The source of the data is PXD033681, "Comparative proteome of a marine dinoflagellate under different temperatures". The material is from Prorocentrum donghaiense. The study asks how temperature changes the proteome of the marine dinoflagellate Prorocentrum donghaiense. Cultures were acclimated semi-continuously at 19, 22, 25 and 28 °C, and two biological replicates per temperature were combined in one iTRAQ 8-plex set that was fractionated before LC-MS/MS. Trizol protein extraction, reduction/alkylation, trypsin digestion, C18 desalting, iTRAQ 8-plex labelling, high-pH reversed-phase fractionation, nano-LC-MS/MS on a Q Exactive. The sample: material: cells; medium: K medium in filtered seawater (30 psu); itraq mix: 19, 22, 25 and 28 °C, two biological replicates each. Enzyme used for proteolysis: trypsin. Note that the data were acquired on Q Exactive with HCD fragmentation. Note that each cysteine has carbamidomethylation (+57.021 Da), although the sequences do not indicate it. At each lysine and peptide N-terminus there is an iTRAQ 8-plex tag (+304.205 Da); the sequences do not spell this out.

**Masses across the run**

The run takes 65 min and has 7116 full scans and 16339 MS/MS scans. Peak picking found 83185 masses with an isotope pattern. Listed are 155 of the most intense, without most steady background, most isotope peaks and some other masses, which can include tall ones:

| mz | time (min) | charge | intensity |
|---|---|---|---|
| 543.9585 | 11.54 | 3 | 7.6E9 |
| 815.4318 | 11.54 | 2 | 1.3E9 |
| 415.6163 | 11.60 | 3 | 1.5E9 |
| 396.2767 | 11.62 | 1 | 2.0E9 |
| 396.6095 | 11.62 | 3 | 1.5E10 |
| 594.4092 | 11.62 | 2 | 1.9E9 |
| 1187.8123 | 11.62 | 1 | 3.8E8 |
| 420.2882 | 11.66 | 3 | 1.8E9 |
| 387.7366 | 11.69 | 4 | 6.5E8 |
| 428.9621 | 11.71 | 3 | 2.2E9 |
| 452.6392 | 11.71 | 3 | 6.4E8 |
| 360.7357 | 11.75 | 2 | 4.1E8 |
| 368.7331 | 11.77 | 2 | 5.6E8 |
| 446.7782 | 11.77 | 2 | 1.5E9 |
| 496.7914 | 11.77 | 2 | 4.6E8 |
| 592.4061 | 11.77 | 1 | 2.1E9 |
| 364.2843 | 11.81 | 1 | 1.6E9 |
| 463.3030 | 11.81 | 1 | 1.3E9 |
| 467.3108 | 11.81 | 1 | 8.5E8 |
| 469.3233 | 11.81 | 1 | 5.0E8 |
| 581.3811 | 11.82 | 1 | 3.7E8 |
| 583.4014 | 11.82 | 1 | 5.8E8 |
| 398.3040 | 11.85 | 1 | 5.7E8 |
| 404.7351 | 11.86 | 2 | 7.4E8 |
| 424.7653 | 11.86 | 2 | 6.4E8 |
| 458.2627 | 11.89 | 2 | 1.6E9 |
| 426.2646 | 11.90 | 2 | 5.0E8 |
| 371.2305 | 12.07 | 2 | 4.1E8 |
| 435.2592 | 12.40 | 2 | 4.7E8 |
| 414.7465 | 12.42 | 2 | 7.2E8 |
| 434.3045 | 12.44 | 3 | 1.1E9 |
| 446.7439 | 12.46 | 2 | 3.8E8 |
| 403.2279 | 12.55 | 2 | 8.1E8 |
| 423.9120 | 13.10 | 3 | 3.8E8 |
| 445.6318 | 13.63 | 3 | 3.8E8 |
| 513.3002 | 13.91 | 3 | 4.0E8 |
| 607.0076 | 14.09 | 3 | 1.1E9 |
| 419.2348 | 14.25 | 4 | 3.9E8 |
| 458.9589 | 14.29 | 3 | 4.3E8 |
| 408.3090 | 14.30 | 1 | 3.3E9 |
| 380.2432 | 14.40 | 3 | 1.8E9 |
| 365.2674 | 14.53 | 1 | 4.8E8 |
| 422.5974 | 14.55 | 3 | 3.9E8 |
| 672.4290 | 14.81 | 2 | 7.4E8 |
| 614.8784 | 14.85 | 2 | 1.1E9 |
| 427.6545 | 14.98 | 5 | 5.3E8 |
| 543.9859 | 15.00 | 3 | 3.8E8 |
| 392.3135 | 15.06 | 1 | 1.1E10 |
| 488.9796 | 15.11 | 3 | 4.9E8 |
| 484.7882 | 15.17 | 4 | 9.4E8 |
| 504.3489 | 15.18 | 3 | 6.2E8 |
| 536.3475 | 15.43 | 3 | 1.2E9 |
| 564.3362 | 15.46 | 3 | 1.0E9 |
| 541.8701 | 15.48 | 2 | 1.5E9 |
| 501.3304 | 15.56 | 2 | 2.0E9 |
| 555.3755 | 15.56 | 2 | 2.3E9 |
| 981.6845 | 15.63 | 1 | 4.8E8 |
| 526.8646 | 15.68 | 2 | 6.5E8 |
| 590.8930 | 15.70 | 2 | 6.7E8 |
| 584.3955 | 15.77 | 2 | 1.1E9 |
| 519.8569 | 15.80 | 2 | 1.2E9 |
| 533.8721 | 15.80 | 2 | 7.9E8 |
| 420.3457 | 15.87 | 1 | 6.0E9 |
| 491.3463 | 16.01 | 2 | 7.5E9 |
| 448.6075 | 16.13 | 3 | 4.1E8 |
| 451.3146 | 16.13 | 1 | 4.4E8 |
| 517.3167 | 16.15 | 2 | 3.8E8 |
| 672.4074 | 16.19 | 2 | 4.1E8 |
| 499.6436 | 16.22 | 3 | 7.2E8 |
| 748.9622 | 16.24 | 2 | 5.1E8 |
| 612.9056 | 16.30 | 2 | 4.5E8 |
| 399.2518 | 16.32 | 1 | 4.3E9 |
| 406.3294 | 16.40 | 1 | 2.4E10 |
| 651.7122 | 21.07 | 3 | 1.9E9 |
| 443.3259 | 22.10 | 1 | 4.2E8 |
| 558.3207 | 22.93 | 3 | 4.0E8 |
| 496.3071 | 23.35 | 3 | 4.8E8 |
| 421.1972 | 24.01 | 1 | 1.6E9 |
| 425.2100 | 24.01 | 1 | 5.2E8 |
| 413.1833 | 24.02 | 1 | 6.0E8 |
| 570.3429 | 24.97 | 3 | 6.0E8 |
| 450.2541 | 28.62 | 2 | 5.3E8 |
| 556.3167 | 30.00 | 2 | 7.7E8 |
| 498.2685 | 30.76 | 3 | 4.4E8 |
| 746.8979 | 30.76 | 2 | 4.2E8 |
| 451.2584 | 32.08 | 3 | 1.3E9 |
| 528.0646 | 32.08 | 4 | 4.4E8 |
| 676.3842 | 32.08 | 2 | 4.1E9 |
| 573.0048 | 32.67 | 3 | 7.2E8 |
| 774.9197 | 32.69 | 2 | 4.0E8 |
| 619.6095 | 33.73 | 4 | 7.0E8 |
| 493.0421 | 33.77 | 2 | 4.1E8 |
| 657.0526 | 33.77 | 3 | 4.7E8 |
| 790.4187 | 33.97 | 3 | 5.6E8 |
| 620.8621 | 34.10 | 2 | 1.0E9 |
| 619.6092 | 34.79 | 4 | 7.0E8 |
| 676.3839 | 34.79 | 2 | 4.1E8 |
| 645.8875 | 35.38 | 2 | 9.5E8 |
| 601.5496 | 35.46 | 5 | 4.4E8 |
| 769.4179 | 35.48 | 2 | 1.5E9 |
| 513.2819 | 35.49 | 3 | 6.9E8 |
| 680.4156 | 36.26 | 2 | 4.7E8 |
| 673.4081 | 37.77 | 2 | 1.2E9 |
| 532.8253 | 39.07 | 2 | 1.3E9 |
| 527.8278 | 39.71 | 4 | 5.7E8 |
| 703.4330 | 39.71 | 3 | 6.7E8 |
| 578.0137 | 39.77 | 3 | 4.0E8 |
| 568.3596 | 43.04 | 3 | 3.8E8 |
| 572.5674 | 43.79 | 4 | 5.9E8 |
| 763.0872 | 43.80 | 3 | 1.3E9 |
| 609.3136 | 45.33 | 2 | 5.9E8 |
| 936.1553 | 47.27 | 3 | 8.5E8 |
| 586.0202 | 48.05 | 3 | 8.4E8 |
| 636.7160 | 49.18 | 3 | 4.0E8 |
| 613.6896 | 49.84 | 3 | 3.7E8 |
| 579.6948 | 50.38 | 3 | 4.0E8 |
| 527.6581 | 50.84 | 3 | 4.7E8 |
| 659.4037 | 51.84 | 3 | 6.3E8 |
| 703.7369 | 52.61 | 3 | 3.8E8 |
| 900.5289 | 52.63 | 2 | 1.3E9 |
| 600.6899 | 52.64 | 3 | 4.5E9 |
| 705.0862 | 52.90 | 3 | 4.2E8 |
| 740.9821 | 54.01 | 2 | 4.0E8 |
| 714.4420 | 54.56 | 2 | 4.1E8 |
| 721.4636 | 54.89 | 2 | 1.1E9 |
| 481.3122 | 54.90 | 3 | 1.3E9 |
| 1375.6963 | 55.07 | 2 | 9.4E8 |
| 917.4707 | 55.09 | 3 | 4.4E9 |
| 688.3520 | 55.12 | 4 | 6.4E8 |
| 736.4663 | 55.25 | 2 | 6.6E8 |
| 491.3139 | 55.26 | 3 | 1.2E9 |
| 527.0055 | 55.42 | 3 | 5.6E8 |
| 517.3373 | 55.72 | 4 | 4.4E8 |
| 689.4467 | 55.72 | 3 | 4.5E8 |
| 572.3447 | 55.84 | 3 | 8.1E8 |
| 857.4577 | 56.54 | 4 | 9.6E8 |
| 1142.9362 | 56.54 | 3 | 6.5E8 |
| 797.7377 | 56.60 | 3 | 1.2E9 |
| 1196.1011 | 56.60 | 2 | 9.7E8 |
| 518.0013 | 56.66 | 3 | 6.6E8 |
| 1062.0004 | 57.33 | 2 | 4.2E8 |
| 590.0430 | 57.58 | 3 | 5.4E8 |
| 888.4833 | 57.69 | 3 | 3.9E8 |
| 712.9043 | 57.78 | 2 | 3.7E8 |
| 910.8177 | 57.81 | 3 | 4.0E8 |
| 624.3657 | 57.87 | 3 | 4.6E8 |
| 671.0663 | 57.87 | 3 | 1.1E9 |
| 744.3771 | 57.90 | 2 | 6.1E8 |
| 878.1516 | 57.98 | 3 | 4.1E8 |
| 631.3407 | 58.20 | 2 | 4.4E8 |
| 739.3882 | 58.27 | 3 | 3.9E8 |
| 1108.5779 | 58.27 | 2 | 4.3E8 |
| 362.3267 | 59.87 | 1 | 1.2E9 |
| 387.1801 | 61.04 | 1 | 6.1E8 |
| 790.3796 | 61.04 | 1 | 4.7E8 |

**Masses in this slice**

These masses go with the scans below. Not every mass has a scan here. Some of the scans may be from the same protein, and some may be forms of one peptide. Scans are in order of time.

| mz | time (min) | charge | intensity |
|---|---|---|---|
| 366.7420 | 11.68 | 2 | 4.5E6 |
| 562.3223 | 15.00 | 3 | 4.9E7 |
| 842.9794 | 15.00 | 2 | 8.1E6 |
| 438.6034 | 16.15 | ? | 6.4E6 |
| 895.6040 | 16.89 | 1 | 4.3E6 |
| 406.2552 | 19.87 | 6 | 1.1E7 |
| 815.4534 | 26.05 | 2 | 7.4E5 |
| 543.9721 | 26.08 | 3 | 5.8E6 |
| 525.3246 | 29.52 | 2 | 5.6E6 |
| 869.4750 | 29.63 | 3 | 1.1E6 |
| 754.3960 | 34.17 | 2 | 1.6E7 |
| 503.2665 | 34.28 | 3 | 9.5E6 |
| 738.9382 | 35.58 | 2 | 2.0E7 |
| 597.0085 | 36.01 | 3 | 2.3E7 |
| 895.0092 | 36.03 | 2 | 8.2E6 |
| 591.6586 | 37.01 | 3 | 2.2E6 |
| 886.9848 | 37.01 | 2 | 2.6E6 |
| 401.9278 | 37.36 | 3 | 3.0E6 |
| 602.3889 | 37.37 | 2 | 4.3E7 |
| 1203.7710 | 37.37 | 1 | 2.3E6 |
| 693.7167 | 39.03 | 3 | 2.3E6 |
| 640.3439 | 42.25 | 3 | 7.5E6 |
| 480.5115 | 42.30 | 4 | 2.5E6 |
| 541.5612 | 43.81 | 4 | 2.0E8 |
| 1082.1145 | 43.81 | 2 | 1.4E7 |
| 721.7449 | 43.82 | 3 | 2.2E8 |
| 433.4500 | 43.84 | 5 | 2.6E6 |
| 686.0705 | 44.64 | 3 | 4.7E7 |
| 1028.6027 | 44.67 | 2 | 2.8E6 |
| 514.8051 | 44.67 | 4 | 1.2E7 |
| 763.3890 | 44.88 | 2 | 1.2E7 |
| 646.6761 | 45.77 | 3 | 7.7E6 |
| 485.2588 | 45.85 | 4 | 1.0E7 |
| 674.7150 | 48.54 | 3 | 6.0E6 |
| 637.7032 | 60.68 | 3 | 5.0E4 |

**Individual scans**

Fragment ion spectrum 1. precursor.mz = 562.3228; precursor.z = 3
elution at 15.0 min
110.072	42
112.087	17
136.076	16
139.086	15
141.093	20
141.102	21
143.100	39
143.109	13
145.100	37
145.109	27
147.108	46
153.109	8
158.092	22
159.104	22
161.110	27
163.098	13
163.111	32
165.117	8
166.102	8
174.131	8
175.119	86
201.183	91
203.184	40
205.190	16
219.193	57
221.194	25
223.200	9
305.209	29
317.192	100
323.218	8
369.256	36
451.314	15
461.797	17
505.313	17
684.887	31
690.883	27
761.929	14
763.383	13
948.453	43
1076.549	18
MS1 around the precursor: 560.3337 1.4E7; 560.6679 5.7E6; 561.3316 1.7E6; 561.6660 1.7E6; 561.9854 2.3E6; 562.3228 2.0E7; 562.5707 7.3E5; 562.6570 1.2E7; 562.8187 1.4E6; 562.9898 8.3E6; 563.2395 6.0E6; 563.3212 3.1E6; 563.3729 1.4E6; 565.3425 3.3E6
Top hit: KGQSIMDAAR - very likely
From: Uncharacterized protein (PCOR1329_LOCUS72943, A0ABN9X2Y9, Prorocentrum cordatum)
Peak assignments:
317.192: y3
175.119: y1
948.453: y9
369.256: b1²⁺
684.887: b7²⁺
305.209: whole tag
158.092: y1-NH3
505.313: b4²⁺
461.797: b3²⁺
112.087: R-NH3 immonium
763.383: y7

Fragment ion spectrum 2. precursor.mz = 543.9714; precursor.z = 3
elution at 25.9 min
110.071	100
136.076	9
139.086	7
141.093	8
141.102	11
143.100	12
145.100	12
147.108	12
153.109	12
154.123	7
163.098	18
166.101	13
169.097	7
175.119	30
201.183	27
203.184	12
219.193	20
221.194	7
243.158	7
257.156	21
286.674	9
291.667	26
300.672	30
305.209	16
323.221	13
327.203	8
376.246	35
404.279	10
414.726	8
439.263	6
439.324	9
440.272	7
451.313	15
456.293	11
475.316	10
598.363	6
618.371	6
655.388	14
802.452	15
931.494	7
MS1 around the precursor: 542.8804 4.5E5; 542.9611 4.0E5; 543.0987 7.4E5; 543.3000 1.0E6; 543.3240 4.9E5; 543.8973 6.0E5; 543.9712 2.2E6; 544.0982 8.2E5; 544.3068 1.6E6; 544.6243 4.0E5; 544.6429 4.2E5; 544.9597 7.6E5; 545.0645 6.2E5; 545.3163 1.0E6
Top hit: AHSVEFGAAPALR - near certain
From: Mannosyltransferase (PCOR1329_LOCUS31666, A0ABN9SQL5, Prorocentrum cordatum)
Peak assignments:
110.071: H immonium
376.246: b1
300.672: b3²⁺
175.119: y1
291.667: b3-H2O²⁺
257.156: b2²⁺
305.209: whole tag
802.452: y8
655.388: y7
456.293: y4
141.102: int. AP-CO
414.726: b5²⁺
169.097: int. AP
931.494: y9
439.263: y4-NH3
598.363: y6

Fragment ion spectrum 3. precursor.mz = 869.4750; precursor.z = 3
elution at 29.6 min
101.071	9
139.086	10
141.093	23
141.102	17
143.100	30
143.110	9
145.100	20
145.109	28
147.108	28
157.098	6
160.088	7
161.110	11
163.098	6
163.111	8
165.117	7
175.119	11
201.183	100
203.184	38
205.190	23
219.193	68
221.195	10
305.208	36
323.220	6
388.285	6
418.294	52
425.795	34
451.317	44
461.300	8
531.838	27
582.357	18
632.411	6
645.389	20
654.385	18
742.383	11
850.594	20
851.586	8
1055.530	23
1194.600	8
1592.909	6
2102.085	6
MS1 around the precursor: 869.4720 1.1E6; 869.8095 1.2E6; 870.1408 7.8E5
Top hit: LKPDGSTLMGQQCMK - very likely
From: 3CxxC-type domain-containing protein (PCOR1329_LOCUS31545, A0ABN9SQ33, Prorocentrum cordatum)
Peak assignments:
418.294: b1
451.317: y1
425.795: b2²⁺
531.838: b4²⁺
1055.530: y6
645.389: b7-H2O²⁺
850.594: b2
582.357: y2
654.385: b7²⁺
742.383: y3
101.071: Q immonium

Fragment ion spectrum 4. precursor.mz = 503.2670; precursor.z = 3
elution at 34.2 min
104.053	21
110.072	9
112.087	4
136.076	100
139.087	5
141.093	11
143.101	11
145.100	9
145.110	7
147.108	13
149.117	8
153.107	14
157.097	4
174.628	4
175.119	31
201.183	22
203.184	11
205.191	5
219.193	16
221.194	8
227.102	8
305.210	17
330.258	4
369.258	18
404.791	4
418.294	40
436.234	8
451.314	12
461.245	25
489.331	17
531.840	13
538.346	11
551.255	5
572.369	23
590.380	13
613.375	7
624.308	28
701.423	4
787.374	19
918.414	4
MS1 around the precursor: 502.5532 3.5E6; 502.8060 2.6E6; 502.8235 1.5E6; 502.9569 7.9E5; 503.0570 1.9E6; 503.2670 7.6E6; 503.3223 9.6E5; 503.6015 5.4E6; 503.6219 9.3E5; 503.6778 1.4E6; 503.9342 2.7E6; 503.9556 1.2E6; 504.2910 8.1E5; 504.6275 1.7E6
Top hit: IATMYYGTQR - near certain
From: Uncharacterized protein (PCOR1329_LOCUS77282, A0ABN9XJ76, Prorocentrum cordatum)
Peak assignments:
136.076: Y immonium
418.294: b1
175.119: y1
624.308: y5
461.245: y4
572.369: b3-H2O
104.053: M immonium
787.374: y6
489.331: b2
305.210: whole tag
590.380: b3
918.414: y7
112.087: R-NH3 immonium

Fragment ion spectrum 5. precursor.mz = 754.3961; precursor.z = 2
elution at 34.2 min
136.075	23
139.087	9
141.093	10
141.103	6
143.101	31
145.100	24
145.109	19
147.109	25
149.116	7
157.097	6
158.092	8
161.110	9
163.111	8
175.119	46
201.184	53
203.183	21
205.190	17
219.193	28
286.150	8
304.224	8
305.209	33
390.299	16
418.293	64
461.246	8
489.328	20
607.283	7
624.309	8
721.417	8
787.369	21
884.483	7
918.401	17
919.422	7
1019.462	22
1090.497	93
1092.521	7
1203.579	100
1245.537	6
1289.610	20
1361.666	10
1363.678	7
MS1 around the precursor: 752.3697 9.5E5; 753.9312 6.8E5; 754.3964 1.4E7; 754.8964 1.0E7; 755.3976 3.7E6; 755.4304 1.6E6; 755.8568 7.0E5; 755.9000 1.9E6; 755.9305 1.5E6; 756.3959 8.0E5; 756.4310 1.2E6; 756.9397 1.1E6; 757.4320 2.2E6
Same neutral mass as scan 4, at another charge and at about the same time. The peaks in common include that scan's b1, b2, y1, y4, y5, y6 and y7.
Top hit: IATMYYGTQR - near certain
From: Uncharacterized protein (PCOR1329_LOCUS77282, A0ABN9XJ76, Prorocentrum cordatum)
Peak assignments:
1090.497: y9
418.293: b1
175.119: y1
136.075: Y immonium
1019.462: y8
787.369: y6
489.328: b2
918.401: y7
390.299: a1
158.092: y1-NH3
286.150: y2-NH3
624.309: y5
461.246: y4
721.417: b4
607.283: y5-NH3
884.483: b5

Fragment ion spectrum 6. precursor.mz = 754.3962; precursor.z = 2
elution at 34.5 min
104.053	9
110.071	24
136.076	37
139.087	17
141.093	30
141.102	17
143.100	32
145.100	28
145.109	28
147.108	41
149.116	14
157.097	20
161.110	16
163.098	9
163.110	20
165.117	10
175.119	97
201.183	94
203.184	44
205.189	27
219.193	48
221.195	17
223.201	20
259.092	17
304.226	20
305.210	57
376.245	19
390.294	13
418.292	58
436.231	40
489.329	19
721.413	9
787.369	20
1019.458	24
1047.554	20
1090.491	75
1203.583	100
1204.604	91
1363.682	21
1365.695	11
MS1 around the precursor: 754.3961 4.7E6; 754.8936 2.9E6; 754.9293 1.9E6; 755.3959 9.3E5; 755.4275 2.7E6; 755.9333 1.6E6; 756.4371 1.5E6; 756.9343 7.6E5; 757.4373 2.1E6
Same precursor as scan 5 and at about the same time. Shared peaks include scan 5's b1, b2, b4, y1, y6, y8 and y9.
Top hit: IATMYYGTQR - near certain
From: Uncharacterized protein (PCOR1329_LOCUS77282, A0ABN9XJ76, Prorocentrum cordatum)
Peak assignments:
175.119: y1
1090.491: y9
418.292: b1
305.210: whole tag
136.076: Y immonium
1019.458: y8
787.369: y6
1047.554: b6
489.329: b2
390.294: a1
104.053: M immonium
721.413: b4

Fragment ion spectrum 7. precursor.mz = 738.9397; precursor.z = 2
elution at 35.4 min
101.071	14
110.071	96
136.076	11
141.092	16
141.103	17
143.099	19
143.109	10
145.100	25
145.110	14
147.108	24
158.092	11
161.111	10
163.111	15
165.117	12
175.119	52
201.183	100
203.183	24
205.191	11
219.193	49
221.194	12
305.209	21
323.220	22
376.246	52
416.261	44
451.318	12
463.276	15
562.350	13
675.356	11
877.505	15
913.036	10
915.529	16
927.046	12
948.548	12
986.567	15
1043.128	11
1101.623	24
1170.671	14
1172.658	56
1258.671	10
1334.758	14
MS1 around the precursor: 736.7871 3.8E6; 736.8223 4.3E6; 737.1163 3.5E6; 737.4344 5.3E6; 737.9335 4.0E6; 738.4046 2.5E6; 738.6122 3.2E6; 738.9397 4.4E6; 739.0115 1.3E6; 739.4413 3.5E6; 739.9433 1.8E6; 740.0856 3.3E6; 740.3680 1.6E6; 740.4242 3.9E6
Top hit: ASVLVATDVAAR - likely
From: Helicase C-terminal domain-containing protein (PCOR1329_LOCUS13527, A0ABN9QNM0, Prorocentrum cordatum), if the peptide is right
Peak assignments:
376.246: b1
175.119: y1
416.261: y4
1101.623: y11
915.529: y9
463.276: b2
562.350: b3
158.092: y1-NH3

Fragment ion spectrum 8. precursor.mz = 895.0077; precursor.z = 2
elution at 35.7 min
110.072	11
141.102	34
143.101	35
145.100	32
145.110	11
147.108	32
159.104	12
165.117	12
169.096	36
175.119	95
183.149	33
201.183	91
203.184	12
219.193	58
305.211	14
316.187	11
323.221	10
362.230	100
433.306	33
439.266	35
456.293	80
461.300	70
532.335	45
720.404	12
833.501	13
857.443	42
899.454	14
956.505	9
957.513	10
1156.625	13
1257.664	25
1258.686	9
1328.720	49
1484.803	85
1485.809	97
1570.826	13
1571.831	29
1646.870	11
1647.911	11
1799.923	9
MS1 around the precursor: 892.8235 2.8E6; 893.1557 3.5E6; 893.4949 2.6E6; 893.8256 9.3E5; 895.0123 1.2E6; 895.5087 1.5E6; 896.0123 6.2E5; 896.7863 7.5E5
Top hit: GVATSLVGQSEPALR - near certain
From: Helicase C-terminal domain-containing protein (PCOR1329_LOCUS13527, A0ABN9QNM0, Prorocentrum cordatum)
Peak assignments:
362.230: b1
1485.809: b13-NH3 isotope
175.119: y1
1484.803: b13-NH3
456.293: y4
461.300: b2
1328.720: y13
532.335: b3
857.443: y8
169.096: int. PA
439.266: y4-NH3
141.102: int. PA-CO
433.306: a2
1257.664: y12
305.211: whole tag
1156.625: y11
833.501: b6
720.404: b5
957.513: y9 isotope
956.505: y9

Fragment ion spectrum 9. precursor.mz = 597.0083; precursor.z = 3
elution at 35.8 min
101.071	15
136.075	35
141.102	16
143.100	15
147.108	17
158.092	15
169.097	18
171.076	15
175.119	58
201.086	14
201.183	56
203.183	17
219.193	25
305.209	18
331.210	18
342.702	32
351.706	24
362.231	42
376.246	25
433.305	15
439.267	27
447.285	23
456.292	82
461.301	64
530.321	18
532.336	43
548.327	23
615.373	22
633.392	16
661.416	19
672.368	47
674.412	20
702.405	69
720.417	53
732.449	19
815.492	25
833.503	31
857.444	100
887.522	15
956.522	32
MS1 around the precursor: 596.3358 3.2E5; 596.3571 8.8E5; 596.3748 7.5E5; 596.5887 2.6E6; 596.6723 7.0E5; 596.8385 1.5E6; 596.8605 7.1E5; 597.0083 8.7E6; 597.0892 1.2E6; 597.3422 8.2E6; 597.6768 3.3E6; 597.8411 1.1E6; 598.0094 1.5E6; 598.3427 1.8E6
Same neutral mass as scan 8, in a different charge state and at about the same time. The peaks in common include scan 8's b2, b3, b5, b6, y1, y4, y8 and y9.
Top hit: GVATSLVGQSEPALR - near certain
From: Helicase C-terminal domain-containing protein (PCOR1329_LOCUS13527, A0ABN9QNM0, Prorocentrum cordatum)
Peak assignments:
857.444: y8
456.292: y4
702.405: b5-H2O
461.301: b2
175.119: y1
720.417: b5
672.368: y6
532.336: b3
362.231: b1
956.522: y9
833.503: b6
439.267: y4-NH3
815.492: b6-H2O
615.373: b4-H2O
169.097: int. PA
305.209: whole tag
141.102: int. PA-CO
633.392: b4
158.092: y1-NH3
101.071: Q immonium
433.305: a2

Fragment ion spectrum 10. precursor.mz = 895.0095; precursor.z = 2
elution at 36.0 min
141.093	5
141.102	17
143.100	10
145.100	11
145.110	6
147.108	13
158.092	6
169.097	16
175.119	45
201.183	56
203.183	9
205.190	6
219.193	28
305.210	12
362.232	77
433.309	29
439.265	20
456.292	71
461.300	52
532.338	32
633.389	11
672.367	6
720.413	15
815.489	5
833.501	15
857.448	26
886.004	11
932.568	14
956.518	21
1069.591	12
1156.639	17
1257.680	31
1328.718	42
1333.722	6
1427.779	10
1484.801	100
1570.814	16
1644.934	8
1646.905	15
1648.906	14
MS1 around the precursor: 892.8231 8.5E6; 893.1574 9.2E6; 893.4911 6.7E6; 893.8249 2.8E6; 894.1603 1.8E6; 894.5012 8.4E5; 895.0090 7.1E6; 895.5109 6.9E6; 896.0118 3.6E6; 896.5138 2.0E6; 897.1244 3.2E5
The same neutral mass as scan 9, at another charge and at about the same time. The peaks in common include that scan's b4, b5, b6, y1, y4, y6, y8 and y9.
Top hit: GVATSLVGQSEPALR - near certain
From: Helicase C-terminal domain-containing protein (PCOR1329_LOCUS13527, A0ABN9QNM0, Prorocentrum cordatum)
Peak assignments:
1484.801: b13-NH3
362.232: b1
456.292: y4
461.300: b2
175.119: y1
1328.718: y13
532.338: b3
1257.680: y12
433.309: a2
857.448: y8
956.518: y9
439.265: y4-NH3
1156.639: y11
141.102: int. PA-CO
169.097: int. PA
833.501: b6
720.413: b5
932.568: b7
1069.591: y10
305.210: whole tag
886.004: precursor-H2O²⁺
633.389: b4
1427.779: y14
158.092: y1-NH3
672.367: y6
1333.722: b11
815.489: b6-H2O

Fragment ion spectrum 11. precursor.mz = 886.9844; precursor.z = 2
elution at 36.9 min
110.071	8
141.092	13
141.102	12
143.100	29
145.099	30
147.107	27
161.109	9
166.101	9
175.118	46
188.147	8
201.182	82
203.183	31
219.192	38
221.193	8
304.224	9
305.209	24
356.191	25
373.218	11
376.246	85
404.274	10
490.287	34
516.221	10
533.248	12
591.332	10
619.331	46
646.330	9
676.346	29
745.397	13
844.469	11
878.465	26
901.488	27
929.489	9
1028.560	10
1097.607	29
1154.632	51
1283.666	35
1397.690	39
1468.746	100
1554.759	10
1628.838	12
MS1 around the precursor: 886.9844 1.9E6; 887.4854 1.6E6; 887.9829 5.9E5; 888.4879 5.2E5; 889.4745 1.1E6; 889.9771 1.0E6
Top hit: ANEGPVGVVLCPTR - near certain
From: RNA helicase (PCOR1329_LOCUS18023, A0ABN9R8M0, Prorocentrum cordatum)
Peak assignments:
376.246: b1
1154.632: y11
619.331: b3
175.118: y1
1283.666: y12
490.287: b2
1097.607: y10
676.346: b4
901.488: y8
878.465: precursor-NH3²⁺
356.191: y3-NH3
305.209: whole tag
745.397: y6
533.248: y4
844.469: y7
373.218: y3
516.221: y4-NH3
1028.560: b8
591.332: a3
929.489: b7
646.330: y5

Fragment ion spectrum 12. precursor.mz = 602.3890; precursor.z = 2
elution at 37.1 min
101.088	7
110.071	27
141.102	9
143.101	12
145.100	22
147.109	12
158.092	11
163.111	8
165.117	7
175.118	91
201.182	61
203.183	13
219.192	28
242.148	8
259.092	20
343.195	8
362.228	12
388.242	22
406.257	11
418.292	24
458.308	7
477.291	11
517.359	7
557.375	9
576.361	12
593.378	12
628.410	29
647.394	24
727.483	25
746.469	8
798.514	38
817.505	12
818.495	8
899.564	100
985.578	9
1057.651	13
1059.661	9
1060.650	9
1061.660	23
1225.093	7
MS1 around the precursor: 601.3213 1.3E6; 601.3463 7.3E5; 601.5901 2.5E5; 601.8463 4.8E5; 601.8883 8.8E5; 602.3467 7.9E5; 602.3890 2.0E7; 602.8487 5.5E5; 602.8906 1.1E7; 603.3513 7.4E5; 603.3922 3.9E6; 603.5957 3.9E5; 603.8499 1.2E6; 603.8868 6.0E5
Top hit: TAVAVALVR - near certain
From: PDZ domain-containing protein (PCOR1329_LOCUS12230, A0ABN9QIG8, Prorocentrum cordatum)
Peak assignments:
175.118: y1
798.514: y8
628.410: y6
727.483: y7
647.394: b4
576.361: b3
817.505: b6
593.378: precursor-H2O²⁺
158.092: y1-NH3
477.291: b2
406.257: b1
557.375: y5
242.148: int. AVA
746.469: b5
458.308: y4

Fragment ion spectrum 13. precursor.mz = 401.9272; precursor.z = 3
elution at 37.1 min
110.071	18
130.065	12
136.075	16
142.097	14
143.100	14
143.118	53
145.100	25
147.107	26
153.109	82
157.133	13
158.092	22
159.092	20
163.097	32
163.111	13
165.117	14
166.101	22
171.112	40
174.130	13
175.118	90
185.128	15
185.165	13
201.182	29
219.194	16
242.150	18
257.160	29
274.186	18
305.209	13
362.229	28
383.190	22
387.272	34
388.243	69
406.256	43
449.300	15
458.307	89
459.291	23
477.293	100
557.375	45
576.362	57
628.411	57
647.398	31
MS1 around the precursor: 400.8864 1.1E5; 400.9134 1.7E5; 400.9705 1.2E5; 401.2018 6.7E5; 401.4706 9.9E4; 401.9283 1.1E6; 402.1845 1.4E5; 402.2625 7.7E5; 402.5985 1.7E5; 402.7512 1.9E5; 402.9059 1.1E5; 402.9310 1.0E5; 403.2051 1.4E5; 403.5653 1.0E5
The same neutral mass as scan 12, in a different charge state and at about the same time. Shared peaks include scan 12's b1, b2, b3, b4, y1, y4, y5 and y6.
Top hit: TAVAVALVR - near certain
From: PDZ domain-containing protein (PCOR1329_LOCUS12230, A0ABN9QIG8, Prorocentrum cordatum)
Peak assignments:
477.293: b2
175.118: y1
458.307: y4
628.411: y6
576.362: b3
143.118: int. AV-CO
557.375: y5
406.256: b1
171.112: int. AV
387.272: y3
647.398: b4
257.160: y2-NH3
459.291: b2-H2O
158.092: y1-NH3
242.150: int. AVA
274.186: y2
449.300: a2
185.128: int. AL
305.209: whole tag
157.133: int. AL-CO

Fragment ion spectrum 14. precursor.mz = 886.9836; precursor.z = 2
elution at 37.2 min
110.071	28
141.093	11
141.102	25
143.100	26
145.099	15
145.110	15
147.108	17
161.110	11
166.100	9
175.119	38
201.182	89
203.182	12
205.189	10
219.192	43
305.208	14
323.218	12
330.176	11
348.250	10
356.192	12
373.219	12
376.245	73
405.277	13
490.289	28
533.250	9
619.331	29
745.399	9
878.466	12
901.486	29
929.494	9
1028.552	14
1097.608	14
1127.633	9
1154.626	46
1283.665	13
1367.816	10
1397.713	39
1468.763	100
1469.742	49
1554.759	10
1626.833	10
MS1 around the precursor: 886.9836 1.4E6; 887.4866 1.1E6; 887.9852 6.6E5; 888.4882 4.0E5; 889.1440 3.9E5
The same precursor as scan 11 and at about the same time. The peaks in common include scan 11's y1, y3, y4, y6, y8, y10, y11 and y12.
Top hit: ANEGPVGVVLCPTR - near certain
From: RNA helicase (PCOR1329_LOCUS18023, A0ABN9R8M0, Prorocentrum cordatum)
Peak assignments:
376.245: b1
1154.626: y11
1397.713: y13
175.119: y1
619.331: b3
901.486: y8
490.289: b2
1097.608: y10
1028.552: b8
1283.665: y12
373.219: y3
356.192: y3-NH3
878.466: precursor-NH3²⁺
348.250: a1
929.494: b7
533.250: y4
745.399: y6
1127.633: b9

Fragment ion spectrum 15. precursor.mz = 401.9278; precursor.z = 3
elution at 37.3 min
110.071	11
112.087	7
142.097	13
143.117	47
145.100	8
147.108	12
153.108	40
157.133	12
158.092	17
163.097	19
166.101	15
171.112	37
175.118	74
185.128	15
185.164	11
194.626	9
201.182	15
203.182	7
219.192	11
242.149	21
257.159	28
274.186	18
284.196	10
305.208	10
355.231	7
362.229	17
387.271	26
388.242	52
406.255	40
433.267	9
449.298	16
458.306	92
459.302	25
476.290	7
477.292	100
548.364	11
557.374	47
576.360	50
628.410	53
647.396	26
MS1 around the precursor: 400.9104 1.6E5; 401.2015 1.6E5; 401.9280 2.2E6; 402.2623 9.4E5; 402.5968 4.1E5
The same precursor as scan 13 and at about the same time. Recurring here: scan 13's b3, b4, y1, y2, y3, y4, y5 and y6.
Top hit: TAVAVALVR - near certain
From: PDZ domain-containing protein (PCOR1329_LOCUS12230, A0ABN9QIG8, Prorocentrum cordatum)
Peak assignments:
477.292: b2
458.306: y4
175.118: y1
628.410: y6
576.360: b3
557.374: y5
143.117: int. AV-CO
406.255: b1
171.112: int. AV
257.159: y2-NH3
387.271: y3
647.396: b4
242.149: int. AVA
274.186: y2
158.092: y1-NH3
449.298: a2
185.128: int. AL
157.133: int. AL-CO
548.364: a3
284.196: int. VAL
305.208: whole tag
112.087: R-NH3 immonium
355.231: int. AVAL

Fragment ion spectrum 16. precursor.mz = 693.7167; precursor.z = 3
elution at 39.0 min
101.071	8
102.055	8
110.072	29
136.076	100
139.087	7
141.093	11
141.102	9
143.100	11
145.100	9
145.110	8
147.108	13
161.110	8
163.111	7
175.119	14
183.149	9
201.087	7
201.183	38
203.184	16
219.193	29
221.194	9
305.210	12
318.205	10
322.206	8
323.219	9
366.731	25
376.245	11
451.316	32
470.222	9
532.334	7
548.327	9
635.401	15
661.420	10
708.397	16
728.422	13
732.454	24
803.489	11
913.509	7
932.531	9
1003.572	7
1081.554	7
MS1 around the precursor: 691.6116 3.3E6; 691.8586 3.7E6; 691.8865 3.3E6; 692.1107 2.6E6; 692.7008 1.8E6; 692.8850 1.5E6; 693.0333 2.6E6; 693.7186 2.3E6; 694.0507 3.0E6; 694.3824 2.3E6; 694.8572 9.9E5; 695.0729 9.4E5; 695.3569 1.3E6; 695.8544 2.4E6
Top hit: AATLAAEAYGQGGYK - near certain
From: Uncharacterized protein (PCOR1329_LOCUS77282, A0ABN9XJ76, Prorocentrum cordatum)
Peak assignments:
136.076: Y immonium
451.316: y1
732.454: b5
728.422: y4
305.210: whole tag
803.489: b6
376.245: b1
661.420: b4
932.531: b7
548.327: b3
102.055: E immonium
101.071: Q immonium
1003.572: b8
913.509: y6

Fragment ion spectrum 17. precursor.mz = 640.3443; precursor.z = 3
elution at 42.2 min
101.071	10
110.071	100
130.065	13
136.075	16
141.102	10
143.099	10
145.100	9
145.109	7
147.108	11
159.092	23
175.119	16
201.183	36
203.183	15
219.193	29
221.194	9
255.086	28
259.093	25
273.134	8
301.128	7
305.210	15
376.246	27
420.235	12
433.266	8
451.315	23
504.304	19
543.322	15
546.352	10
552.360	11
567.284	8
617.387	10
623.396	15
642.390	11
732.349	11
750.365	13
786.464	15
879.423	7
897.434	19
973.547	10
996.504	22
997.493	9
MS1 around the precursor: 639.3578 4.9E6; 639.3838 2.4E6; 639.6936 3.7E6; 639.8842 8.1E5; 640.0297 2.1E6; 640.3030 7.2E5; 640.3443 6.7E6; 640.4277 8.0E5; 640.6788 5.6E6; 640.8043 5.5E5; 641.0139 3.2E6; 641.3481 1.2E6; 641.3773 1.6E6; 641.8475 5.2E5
Top hit: DGWSFVHYATK - near certain
From: RRM domain-containing protein (PCOR1329_LOCUS43318, A0ABN9TXL9, Prorocentrum cordatum)
Peak assignments:
110.071: H immonium
159.092: W immonium
451.315: y1
996.504: b6
897.434: b5
136.075: Y immonium
305.210: whole tag
786.464: y4
623.396: y3
750.365: b4
420.235: b1
732.349: b4-H2O
552.360: y2
567.284: b7²⁺
273.134: int. HY-CO
301.128: int. HY
879.423: b5-H2O

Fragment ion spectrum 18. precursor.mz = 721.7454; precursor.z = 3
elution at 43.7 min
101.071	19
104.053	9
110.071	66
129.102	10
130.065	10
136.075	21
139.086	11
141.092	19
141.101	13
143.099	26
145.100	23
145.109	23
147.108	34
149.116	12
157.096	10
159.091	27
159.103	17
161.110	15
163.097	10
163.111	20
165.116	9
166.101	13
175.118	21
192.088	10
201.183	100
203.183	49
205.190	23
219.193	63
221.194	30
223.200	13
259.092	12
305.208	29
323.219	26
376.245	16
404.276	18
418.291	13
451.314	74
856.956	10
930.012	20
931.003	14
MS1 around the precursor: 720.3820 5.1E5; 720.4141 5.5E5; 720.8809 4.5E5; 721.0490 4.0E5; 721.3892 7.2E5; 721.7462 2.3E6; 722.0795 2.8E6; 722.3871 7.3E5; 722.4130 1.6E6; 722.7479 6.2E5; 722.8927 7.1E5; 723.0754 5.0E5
Top hit: TFIRPTEITSFDK - toss-up
From: Uncharacterized protein (PCOR1329_LOCUS32812, A0ABN9SUT2, Prorocentrum cordatum), if the peptide is right
Peak assignments:
451.314: y1
856.956: b12²⁺

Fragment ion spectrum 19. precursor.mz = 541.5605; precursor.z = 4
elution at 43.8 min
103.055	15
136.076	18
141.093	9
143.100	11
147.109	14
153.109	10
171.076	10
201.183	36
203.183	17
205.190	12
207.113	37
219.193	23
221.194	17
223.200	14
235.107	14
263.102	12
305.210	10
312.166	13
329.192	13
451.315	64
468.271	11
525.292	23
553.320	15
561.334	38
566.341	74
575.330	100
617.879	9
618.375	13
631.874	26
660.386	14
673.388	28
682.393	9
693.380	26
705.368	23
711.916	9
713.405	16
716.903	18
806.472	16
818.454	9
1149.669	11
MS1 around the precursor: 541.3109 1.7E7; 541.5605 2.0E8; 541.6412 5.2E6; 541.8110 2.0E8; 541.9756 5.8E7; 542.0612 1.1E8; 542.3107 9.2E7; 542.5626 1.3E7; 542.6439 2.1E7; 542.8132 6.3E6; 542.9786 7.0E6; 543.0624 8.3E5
Top hit: TFIRPTEITSFDK - near certain
From: Uncharacterized protein (PCOR1329_LOCUS32812, A0ABN9SUT2, Prorocentrum cordatum)
Peak assignments:
575.330: b7²⁺
566.341: y2
451.315: y1
207.113: int. SF-CO
673.388: b9-H2O²⁺
631.874: b8²⁺
716.903: b10-H2O²⁺
713.405: y3
553.320: b2
235.107: int. SF
263.102: int. FD
1149.669: b7
305.210: whole tag
682.393: b9²⁺

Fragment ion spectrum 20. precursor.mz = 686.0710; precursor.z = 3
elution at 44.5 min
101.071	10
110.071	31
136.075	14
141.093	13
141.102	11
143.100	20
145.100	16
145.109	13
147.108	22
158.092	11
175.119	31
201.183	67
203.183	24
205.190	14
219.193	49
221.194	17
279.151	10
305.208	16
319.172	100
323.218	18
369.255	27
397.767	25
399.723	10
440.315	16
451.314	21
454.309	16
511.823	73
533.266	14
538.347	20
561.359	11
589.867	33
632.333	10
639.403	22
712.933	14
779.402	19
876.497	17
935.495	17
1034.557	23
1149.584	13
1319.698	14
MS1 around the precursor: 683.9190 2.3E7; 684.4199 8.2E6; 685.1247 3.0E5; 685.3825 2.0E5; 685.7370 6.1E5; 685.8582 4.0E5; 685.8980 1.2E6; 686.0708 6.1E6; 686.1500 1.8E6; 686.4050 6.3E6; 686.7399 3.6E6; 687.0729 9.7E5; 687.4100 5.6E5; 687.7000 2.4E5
Top hit: KGIDVGVFVVDGSR - near certain
From: Chaperone DnaJ C-terminal domain-containing protein (PCOR1329_LOCUS61625, A0ABN9VZK7, Prorocentrum cordatum)
Peak assignments:
319.172: y3
511.823: b4²⁺
589.867: b6²⁺
175.119: y1
369.255: b1²⁺
397.767: b2²⁺
1034.557: y10
639.403: b7²⁺
779.402: y7
935.495: y9
454.309: b3²⁺
1319.698: y13
712.933: b8²⁺
533.266: y5
1149.584: y11
158.092: y1-NH3
561.359: b5²⁺
632.333: y6

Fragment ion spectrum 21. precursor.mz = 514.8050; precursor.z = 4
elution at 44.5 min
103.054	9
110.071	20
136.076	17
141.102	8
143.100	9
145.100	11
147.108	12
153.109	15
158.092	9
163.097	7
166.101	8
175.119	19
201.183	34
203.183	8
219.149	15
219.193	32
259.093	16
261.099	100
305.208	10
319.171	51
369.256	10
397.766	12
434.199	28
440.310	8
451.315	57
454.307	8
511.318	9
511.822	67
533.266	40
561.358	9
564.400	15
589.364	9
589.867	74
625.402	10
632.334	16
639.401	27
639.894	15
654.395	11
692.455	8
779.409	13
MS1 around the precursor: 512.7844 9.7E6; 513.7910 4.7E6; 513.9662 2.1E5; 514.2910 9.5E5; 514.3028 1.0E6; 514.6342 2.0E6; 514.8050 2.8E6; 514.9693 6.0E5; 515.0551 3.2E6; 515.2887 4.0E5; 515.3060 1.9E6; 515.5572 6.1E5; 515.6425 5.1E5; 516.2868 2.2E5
The same neutral mass as scan 20, at another charge and at about the same time. Recurring here: scan 20's b5²⁺, b6²⁺, b7²⁺, y1, y3, y5, y6 and y7.
Top hit: KGIDVGVFVVDGSR - near certain
From: Chaperone DnaJ C-terminal domain-containing protein (PCOR1329_LOCUS61625, A0ABN9VZK7, Prorocentrum cordatum)
Peak assignments:
589.867: b6²⁺
511.822: b4²⁺
319.171: y3
533.266: y5
434.199: y4
639.401: b7²⁺
175.119: y1
632.334: y6
779.409: y7
397.766: b2²⁺
369.256: b1²⁺
561.358: b5²⁺
158.092: y1-NH3
454.307: b3²⁺

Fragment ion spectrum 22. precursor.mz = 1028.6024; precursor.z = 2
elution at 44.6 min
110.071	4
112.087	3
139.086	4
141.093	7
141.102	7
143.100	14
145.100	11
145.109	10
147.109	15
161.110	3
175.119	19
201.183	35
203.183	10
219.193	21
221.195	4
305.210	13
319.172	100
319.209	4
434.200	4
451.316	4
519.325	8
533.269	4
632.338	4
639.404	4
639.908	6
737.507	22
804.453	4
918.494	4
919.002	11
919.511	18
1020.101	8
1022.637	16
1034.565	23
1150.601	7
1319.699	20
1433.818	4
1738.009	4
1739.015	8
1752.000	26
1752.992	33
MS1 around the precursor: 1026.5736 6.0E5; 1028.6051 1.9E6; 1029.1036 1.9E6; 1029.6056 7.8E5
Same neutral mass as scan 21, at another charge and at about the same time. Recurring here: that scan's b7²⁺, y1, y3, y4, y5 and y6.
Top hit: KGIDVGVFVVDGSR - near certain
From: Chaperone DnaJ C-terminal domain-containing protein (PCOR1329_LOCUS61625, A0ABN9VZK7, Prorocentrum cordatum)
Peak assignments:
319.172: y3
1034.565: y10
737.507: b1
1319.699: y13
175.119: y1
1022.637: b4
305.210: whole tag
1739.015: b11 isotope
1020.101: precursor-NH3²⁺
639.908: b7²⁺ isotope
1738.009: b11
639.404: b7²⁺
533.269: y5
434.200: y4
632.338: y6
112.087: R-NH3 immonium

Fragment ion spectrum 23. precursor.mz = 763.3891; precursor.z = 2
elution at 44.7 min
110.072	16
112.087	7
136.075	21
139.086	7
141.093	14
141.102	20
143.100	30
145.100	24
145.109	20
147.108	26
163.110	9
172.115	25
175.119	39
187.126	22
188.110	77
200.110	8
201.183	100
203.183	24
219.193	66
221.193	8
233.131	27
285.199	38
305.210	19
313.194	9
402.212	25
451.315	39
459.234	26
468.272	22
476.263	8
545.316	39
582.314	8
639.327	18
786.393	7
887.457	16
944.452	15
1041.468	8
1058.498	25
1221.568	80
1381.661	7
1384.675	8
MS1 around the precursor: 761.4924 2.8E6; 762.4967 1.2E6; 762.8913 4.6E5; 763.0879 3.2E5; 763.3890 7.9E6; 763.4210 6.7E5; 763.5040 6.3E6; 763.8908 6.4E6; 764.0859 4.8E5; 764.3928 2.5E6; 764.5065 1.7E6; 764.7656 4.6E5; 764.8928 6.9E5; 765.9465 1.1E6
Top hit: YNSAFYGPFR - near certain
From: Delta-aminolevulinic acid dehydratase (PCOR1329_LOCUS72525, A0ABN9X1D5, Prorocentrum cordatum)
Peak assignments:
175.119: y1
459.234: y4-NH3
402.212: y3-NH3
1058.498: y9
468.272: b1
136.075: Y immonium
305.210: whole tag
639.327: y5
887.457: b5
944.452: y8
476.263: y4
1041.468: y9-NH3
582.314: b2
786.393: y6
112.087: R-NH3 immonium

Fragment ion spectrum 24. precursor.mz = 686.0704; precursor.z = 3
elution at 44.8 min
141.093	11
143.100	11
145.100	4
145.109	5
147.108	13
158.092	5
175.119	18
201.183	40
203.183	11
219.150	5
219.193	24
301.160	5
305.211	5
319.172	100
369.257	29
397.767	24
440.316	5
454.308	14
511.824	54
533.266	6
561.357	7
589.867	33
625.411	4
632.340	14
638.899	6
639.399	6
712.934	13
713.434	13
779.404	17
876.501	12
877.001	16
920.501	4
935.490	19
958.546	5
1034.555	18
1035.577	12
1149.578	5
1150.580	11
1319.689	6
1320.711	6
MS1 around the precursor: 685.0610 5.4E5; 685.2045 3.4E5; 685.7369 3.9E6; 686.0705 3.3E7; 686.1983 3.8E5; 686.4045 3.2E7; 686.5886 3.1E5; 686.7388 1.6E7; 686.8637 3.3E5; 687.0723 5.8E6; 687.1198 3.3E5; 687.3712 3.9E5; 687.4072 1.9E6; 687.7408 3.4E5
The same neutral mass as scan 22, in a different charge state and at about the same time. Recurring here: that scan's b7²⁺, y1, y3, y5, y6, y10 and y13.
Top hit: KGIDVGVFVVDGSR - near certain
From: Chaperone DnaJ C-terminal domain-containing protein (PCOR1329_LOCUS61625, A0ABN9VZK7, Prorocentrum cordatum)
Peak assignments:
319.172: y3
511.824: b4²⁺
589.867: b6²⁺
369.257: b1²⁺
397.767: b2²⁺
935.490: y9
175.119: y1
1034.555: y10
779.404: y7
454.308: b3²⁺
632.340: y6
713.434: b8²⁺ isotope
712.934: b8²⁺
561.357: b5²⁺
533.266: y5
639.399: b7²⁺
1319.689: y13
1149.578: y11
305.211: whole tag
301.160: y3-H2O
158.092: y1-NH3

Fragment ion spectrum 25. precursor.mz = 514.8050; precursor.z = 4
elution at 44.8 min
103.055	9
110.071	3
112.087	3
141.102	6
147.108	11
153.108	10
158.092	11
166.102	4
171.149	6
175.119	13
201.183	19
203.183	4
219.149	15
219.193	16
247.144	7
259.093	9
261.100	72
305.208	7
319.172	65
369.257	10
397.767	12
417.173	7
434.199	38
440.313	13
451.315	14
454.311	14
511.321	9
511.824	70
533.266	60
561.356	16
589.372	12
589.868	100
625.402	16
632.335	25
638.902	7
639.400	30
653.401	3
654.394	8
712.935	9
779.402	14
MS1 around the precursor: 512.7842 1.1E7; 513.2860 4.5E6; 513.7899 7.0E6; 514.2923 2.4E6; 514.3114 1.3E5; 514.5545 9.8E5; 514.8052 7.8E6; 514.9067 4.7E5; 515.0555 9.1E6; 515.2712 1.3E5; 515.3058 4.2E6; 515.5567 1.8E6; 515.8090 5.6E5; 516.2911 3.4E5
The same precursor as scan 21 and at about the same time. The peaks in common include that scan's b6²⁺, b7²⁺, y1, y3, y4, y5, y6 and y7.
Top hit: KGIDVGVFVVDGSR - near certain
From: Chaperone DnaJ C-terminal domain-containing protein (PCOR1329_LOCUS61625, A0ABN9VZK7, Prorocentrum cordatum)
Peak assignments:
589.868: b6²⁺
511.824: b4²⁺
319.172: y3
533.266: y5
434.199: y4
639.400: b7²⁺
632.335: y6
561.356: b5²⁺
219.149: int. VF-CO
454.311: b3²⁺
779.402: y7
175.119: y1
397.767: b2²⁺
158.092: y1-NH3
369.257: b1²⁺
712.935: b8²⁺
247.144: int. VF
417.173: y4-NH3
112.087: R-NH3 immonium

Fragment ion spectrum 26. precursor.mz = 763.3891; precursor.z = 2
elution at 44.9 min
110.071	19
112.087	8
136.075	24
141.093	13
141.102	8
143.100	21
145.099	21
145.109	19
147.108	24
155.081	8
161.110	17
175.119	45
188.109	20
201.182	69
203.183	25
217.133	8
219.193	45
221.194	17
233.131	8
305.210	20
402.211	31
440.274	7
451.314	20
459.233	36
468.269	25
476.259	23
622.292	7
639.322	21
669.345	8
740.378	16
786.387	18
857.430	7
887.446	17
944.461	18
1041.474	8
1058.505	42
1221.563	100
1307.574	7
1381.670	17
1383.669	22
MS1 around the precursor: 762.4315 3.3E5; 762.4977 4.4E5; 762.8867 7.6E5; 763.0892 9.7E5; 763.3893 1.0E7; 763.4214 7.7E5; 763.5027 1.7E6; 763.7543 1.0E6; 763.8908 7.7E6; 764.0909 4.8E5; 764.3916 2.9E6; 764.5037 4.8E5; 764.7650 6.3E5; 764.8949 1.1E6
Same precursor as scan 23 and at about the same time. Shared peaks include scan 23's b1, b5, y1, y4, y5, y6, y8 and y9.
Top hit: YNSAFYGPFR - near certain
From: Delta-aminolevulinic acid dehydratase (PCOR1329_LOCUS72525, A0ABN9X1D5, Prorocentrum cordatum)
Peak assignments:
175.119: y1
1058.505: y9
459.233: y4-NH3
402.211: y3-NH3
468.269: b1
136.075: Y immonium
476.259: y4
639.322: y5
305.210: whole tag
786.387: y6
944.461: y8
887.446: b5
740.378: b4
669.345: b3
112.087: R-NH3 immonium
1041.474: y9-NH3
622.292: y5-NH3
440.274: a1
857.430: y7

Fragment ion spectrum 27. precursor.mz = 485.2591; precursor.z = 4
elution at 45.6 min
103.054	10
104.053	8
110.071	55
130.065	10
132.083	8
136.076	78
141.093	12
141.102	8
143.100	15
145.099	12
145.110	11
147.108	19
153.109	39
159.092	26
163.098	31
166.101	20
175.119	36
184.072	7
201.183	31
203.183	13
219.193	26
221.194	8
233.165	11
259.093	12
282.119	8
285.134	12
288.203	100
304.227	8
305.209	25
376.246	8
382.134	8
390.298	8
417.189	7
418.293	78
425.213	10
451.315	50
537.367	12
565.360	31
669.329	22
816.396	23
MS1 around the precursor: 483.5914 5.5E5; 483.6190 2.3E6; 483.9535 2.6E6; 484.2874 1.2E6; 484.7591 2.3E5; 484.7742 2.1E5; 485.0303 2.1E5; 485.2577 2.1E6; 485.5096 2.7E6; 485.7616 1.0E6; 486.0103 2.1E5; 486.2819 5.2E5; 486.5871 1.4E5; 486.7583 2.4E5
Top hit: LFIYGSHFHEDIR - likely
From: Glutathione-disulfide reductase (PCOR1329_LOCUS68537, A0ABN9WLP2, Prorocentrum cordatum), if the peptide is right
Peak assignments:
288.203: y2
418.293: b1
136.076: Y immonium
110.071: H immonium
175.119: y1
565.360: b2
305.209: whole tag
816.396: y6
669.329: y5
537.367: a2
285.134: int. HF
282.119: int. GSH
390.298: a1
382.134: int. HED

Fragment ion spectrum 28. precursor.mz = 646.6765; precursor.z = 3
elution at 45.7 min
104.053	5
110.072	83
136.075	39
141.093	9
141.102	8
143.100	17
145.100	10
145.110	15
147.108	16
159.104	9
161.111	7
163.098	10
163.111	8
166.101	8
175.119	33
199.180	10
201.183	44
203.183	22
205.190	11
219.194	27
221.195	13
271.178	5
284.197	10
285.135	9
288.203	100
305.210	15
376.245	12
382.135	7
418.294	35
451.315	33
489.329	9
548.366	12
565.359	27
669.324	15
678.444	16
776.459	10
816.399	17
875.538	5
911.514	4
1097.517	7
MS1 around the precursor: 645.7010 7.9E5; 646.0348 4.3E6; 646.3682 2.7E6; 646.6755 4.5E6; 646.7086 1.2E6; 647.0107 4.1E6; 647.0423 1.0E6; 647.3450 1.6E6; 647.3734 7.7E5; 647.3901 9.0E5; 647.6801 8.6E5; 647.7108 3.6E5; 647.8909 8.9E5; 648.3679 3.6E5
Top hit: LFIYGSHFHEDIR - very likely
From: Glutathione-disulfide reductase (PCOR1329_LOCUS68537, A0ABN9WLP2, Prorocentrum cordatum)
Peak assignments:
288.203: y2
110.072: H immonium
136.075: Y immonium
418.294: b1
175.119: y1
565.359: b2
816.399: y6
678.444: b3
305.210: whole tag
669.324: y5
285.135: int. HF
1097.517: y9
382.135: int. HED
271.178: y2-NH3

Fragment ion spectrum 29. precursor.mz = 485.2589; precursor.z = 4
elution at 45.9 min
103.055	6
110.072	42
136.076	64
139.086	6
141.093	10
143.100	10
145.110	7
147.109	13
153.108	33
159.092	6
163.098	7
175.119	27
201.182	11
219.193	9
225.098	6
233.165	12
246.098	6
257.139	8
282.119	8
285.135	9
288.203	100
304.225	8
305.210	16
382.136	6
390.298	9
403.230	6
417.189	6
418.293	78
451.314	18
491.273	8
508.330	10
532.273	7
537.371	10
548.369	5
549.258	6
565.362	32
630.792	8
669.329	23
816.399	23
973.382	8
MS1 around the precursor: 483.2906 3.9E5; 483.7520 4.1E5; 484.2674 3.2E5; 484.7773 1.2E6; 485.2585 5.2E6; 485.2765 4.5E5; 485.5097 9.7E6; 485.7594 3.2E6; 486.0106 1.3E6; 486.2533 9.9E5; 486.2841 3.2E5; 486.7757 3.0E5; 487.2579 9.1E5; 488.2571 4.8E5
The same neutral mass as scan 28, at another charge and at about the same time. Recurring here: scan 28's b1, b2, y1, y2, y5 and y6.
Top hit: LFIYGSHFHEDIR - very likely
From: Glutathione-disulfide reductase (PCOR1329_LOCUS68537, A0ABN9WLP2, Prorocentrum cordatum)
Peak assignments:
288.203: y2
418.293: b1
136.076: Y immonium
110.072: H immonium
565.362: b2
175.119: y1
816.399: y6
669.329: y5
537.371: a2
390.298: a1
285.135: int. HF
282.119: int. GSH
630.792: y10²⁺
257.139: int. HF-CO
532.273: y4
225.098: int. SH
382.136: int. HED
549.258: y9²⁺
403.230: y3

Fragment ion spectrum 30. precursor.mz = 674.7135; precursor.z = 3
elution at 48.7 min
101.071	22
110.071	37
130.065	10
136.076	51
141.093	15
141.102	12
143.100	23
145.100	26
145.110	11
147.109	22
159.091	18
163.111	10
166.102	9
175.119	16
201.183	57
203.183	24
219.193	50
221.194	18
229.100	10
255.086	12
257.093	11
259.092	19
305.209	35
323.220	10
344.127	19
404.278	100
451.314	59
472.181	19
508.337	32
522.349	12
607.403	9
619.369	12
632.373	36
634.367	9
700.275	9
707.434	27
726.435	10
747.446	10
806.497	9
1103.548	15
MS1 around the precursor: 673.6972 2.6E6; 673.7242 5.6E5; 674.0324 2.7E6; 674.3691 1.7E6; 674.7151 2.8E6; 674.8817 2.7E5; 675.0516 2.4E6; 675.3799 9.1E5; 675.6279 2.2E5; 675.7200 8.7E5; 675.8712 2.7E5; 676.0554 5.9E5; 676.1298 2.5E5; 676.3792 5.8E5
Top hit: VPMPMDQLVAQGK - very likely
From: Peptidase A1 domain-containing protein (PCOR1329_LOCUS58432, A0ABN9VJ60, Prorocentrum cordatum)
Peak assignments:
404.278: b1
451.314: y1
632.373: b3
305.209: whole tag
508.337: y2
707.434: y4
101.071: Q immonium
344.127: int. PMD
472.181: int. PMDQ
1103.548: b7
619.369: y3-NH3
806.497: y5
700.275: int. PMPMDQ

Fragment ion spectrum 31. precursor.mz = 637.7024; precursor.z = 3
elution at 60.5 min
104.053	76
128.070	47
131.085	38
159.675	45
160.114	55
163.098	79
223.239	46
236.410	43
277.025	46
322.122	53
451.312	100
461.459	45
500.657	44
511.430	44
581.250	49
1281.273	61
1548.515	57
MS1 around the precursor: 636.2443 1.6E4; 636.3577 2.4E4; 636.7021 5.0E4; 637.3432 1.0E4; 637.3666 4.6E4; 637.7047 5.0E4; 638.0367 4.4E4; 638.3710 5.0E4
Top hit: no peptide assigned

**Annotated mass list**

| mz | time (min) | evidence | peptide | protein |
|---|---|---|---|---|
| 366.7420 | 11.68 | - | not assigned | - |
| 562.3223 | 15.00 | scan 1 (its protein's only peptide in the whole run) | KGQSIMDAAR | Uncharacterized protein (A0ABN9X2Y9) (rests on one peptide) |
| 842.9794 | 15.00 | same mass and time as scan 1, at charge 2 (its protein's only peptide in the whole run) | KGQSIMDAAR | Uncharacterized protein (A0ABN9X2Y9) (rests on one peptide) |
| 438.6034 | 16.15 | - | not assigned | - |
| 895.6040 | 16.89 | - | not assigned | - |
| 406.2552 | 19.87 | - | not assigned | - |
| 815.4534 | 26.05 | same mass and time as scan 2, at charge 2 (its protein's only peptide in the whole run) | AHSVEFGAAPALR | Mannosyltransferase (A0ABN9SQL5) (rests on one peptide) |
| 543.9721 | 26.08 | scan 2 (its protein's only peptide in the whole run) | AHSVEFGAAPALR | Mannosyltransferase (A0ABN9SQL5) (rests on one peptide) |
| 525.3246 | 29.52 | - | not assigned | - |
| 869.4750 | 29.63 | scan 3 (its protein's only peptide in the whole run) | LKPDGSTLMGQQCMK | 3CxxC-type domain-containing protein (A0ABN9SQ33) (rests on one peptide) |
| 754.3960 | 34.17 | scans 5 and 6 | IATMYYGTQR | Uncharacterized protein (A0ABN9XJ76) |
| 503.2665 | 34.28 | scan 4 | IATMYYGTQR | Uncharacterized protein (A0ABN9XJ76) |
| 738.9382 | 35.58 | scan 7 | ASVLVATDVAAR (uncertain) | Helicase C-terminal domain-containing protein (A0ABN9QNM0), if the peptide is right |
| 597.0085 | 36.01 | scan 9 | GVATSLVGQSEPALR | Helicase C-terminal domain-containing protein (A0ABN9QNM0) |
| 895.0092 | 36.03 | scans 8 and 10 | GVATSLVGQSEPALR | Helicase C-terminal domain-containing protein (A0ABN9QNM0) |
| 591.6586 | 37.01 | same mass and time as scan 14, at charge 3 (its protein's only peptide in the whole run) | ANEGPVGVVLCPTR | RNA helicase (A0ABN9R8M0) (rests on one peptide) |
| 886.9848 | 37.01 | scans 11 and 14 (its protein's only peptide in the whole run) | ANEGPVGVVLCPTR | RNA helicase (A0ABN9R8M0) (rests on one peptide) |
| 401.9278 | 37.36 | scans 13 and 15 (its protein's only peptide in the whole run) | TAVAVALVR | PDZ domain-containing protein (A0ABN9QIG8) (rests on one peptide) |
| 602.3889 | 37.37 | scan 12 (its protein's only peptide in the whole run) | TAVAVALVR | PDZ domain-containing protein (A0ABN9QIG8) (rests on one peptide) |
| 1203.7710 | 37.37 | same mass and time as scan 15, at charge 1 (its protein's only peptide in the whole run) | TAVAVALVR | PDZ domain-containing protein (A0ABN9QIG8) (rests on one peptide) |
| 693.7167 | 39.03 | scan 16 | AATLAAEAYGQGGYK | Uncharacterized protein (A0ABN9XJ76) |
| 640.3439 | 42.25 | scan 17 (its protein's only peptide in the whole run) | DGWSFVHYATK | RRM domain-containing protein (A0ABN9TXL9) (rests on one peptide) |
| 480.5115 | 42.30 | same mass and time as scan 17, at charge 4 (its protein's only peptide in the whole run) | DGWSFVHYATK | RRM domain-containing protein (A0ABN9TXL9) (rests on one peptide) |
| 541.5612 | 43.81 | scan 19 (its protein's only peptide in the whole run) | TFIRPTEITSFDK | Uncharacterized protein (A0ABN9SUT2) (rests on one peptide) |
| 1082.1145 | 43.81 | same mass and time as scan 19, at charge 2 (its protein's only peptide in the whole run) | TFIRPTEITSFDK | Uncharacterized protein (A0ABN9SUT2) (rests on one peptide) |
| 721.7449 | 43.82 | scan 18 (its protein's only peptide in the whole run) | TFIRPTEITSFDK (uncertain) | Uncharacterized protein (A0ABN9SUT2), if the peptide is right (rests on one peptide) |
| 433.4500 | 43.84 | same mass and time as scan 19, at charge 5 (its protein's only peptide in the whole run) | TFIRPTEITSFDK | Uncharacterized protein (A0ABN9SUT2) (rests on one peptide) |
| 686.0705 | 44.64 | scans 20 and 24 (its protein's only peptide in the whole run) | KGIDVGVFVVDGSR | Chaperone DnaJ C-terminal domain-containing protein (A0ABN9VZK7) (rests on one peptide) |
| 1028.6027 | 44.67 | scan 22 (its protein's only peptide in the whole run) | KGIDVGVFVVDGSR | Chaperone DnaJ C-terminal domain-containing protein (A0ABN9VZK7) (rests on one peptide) |
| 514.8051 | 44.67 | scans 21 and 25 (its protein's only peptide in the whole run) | KGIDVGVFVVDGSR | Chaperone DnaJ C-terminal domain-containing protein (A0ABN9VZK7) (rests on one peptide) |
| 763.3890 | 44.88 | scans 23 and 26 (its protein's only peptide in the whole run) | YNSAFYGPFR | Delta-aminolevulinic acid dehydratase (A0ABN9X1D5) (rests on one peptide) |
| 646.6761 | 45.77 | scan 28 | LFIYGSHFHEDIR | Glutathione-disulfide reductase (A0ABN9WLP2) |
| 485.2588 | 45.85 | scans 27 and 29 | LFIYGSHFHEDIR | Glutathione-disulfide reductase (A0ABN9WLP2) |
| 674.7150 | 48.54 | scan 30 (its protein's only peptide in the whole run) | VPMPMDQLVAQGK | Peptidase A1 domain-containing protein (A0ABN9VJ60) (rests on one peptide) |
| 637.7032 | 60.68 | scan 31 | not assigned | - |

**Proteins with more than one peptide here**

- Scans 4, 5, 6 and 16: 2 peptides of Uncharacterized protein (PCOR1329_LOCUS77282, A0ABN9XJ76, Prorocentrum cordatum). These scans cover residues 91-100 and 104-118 of its 411 residues.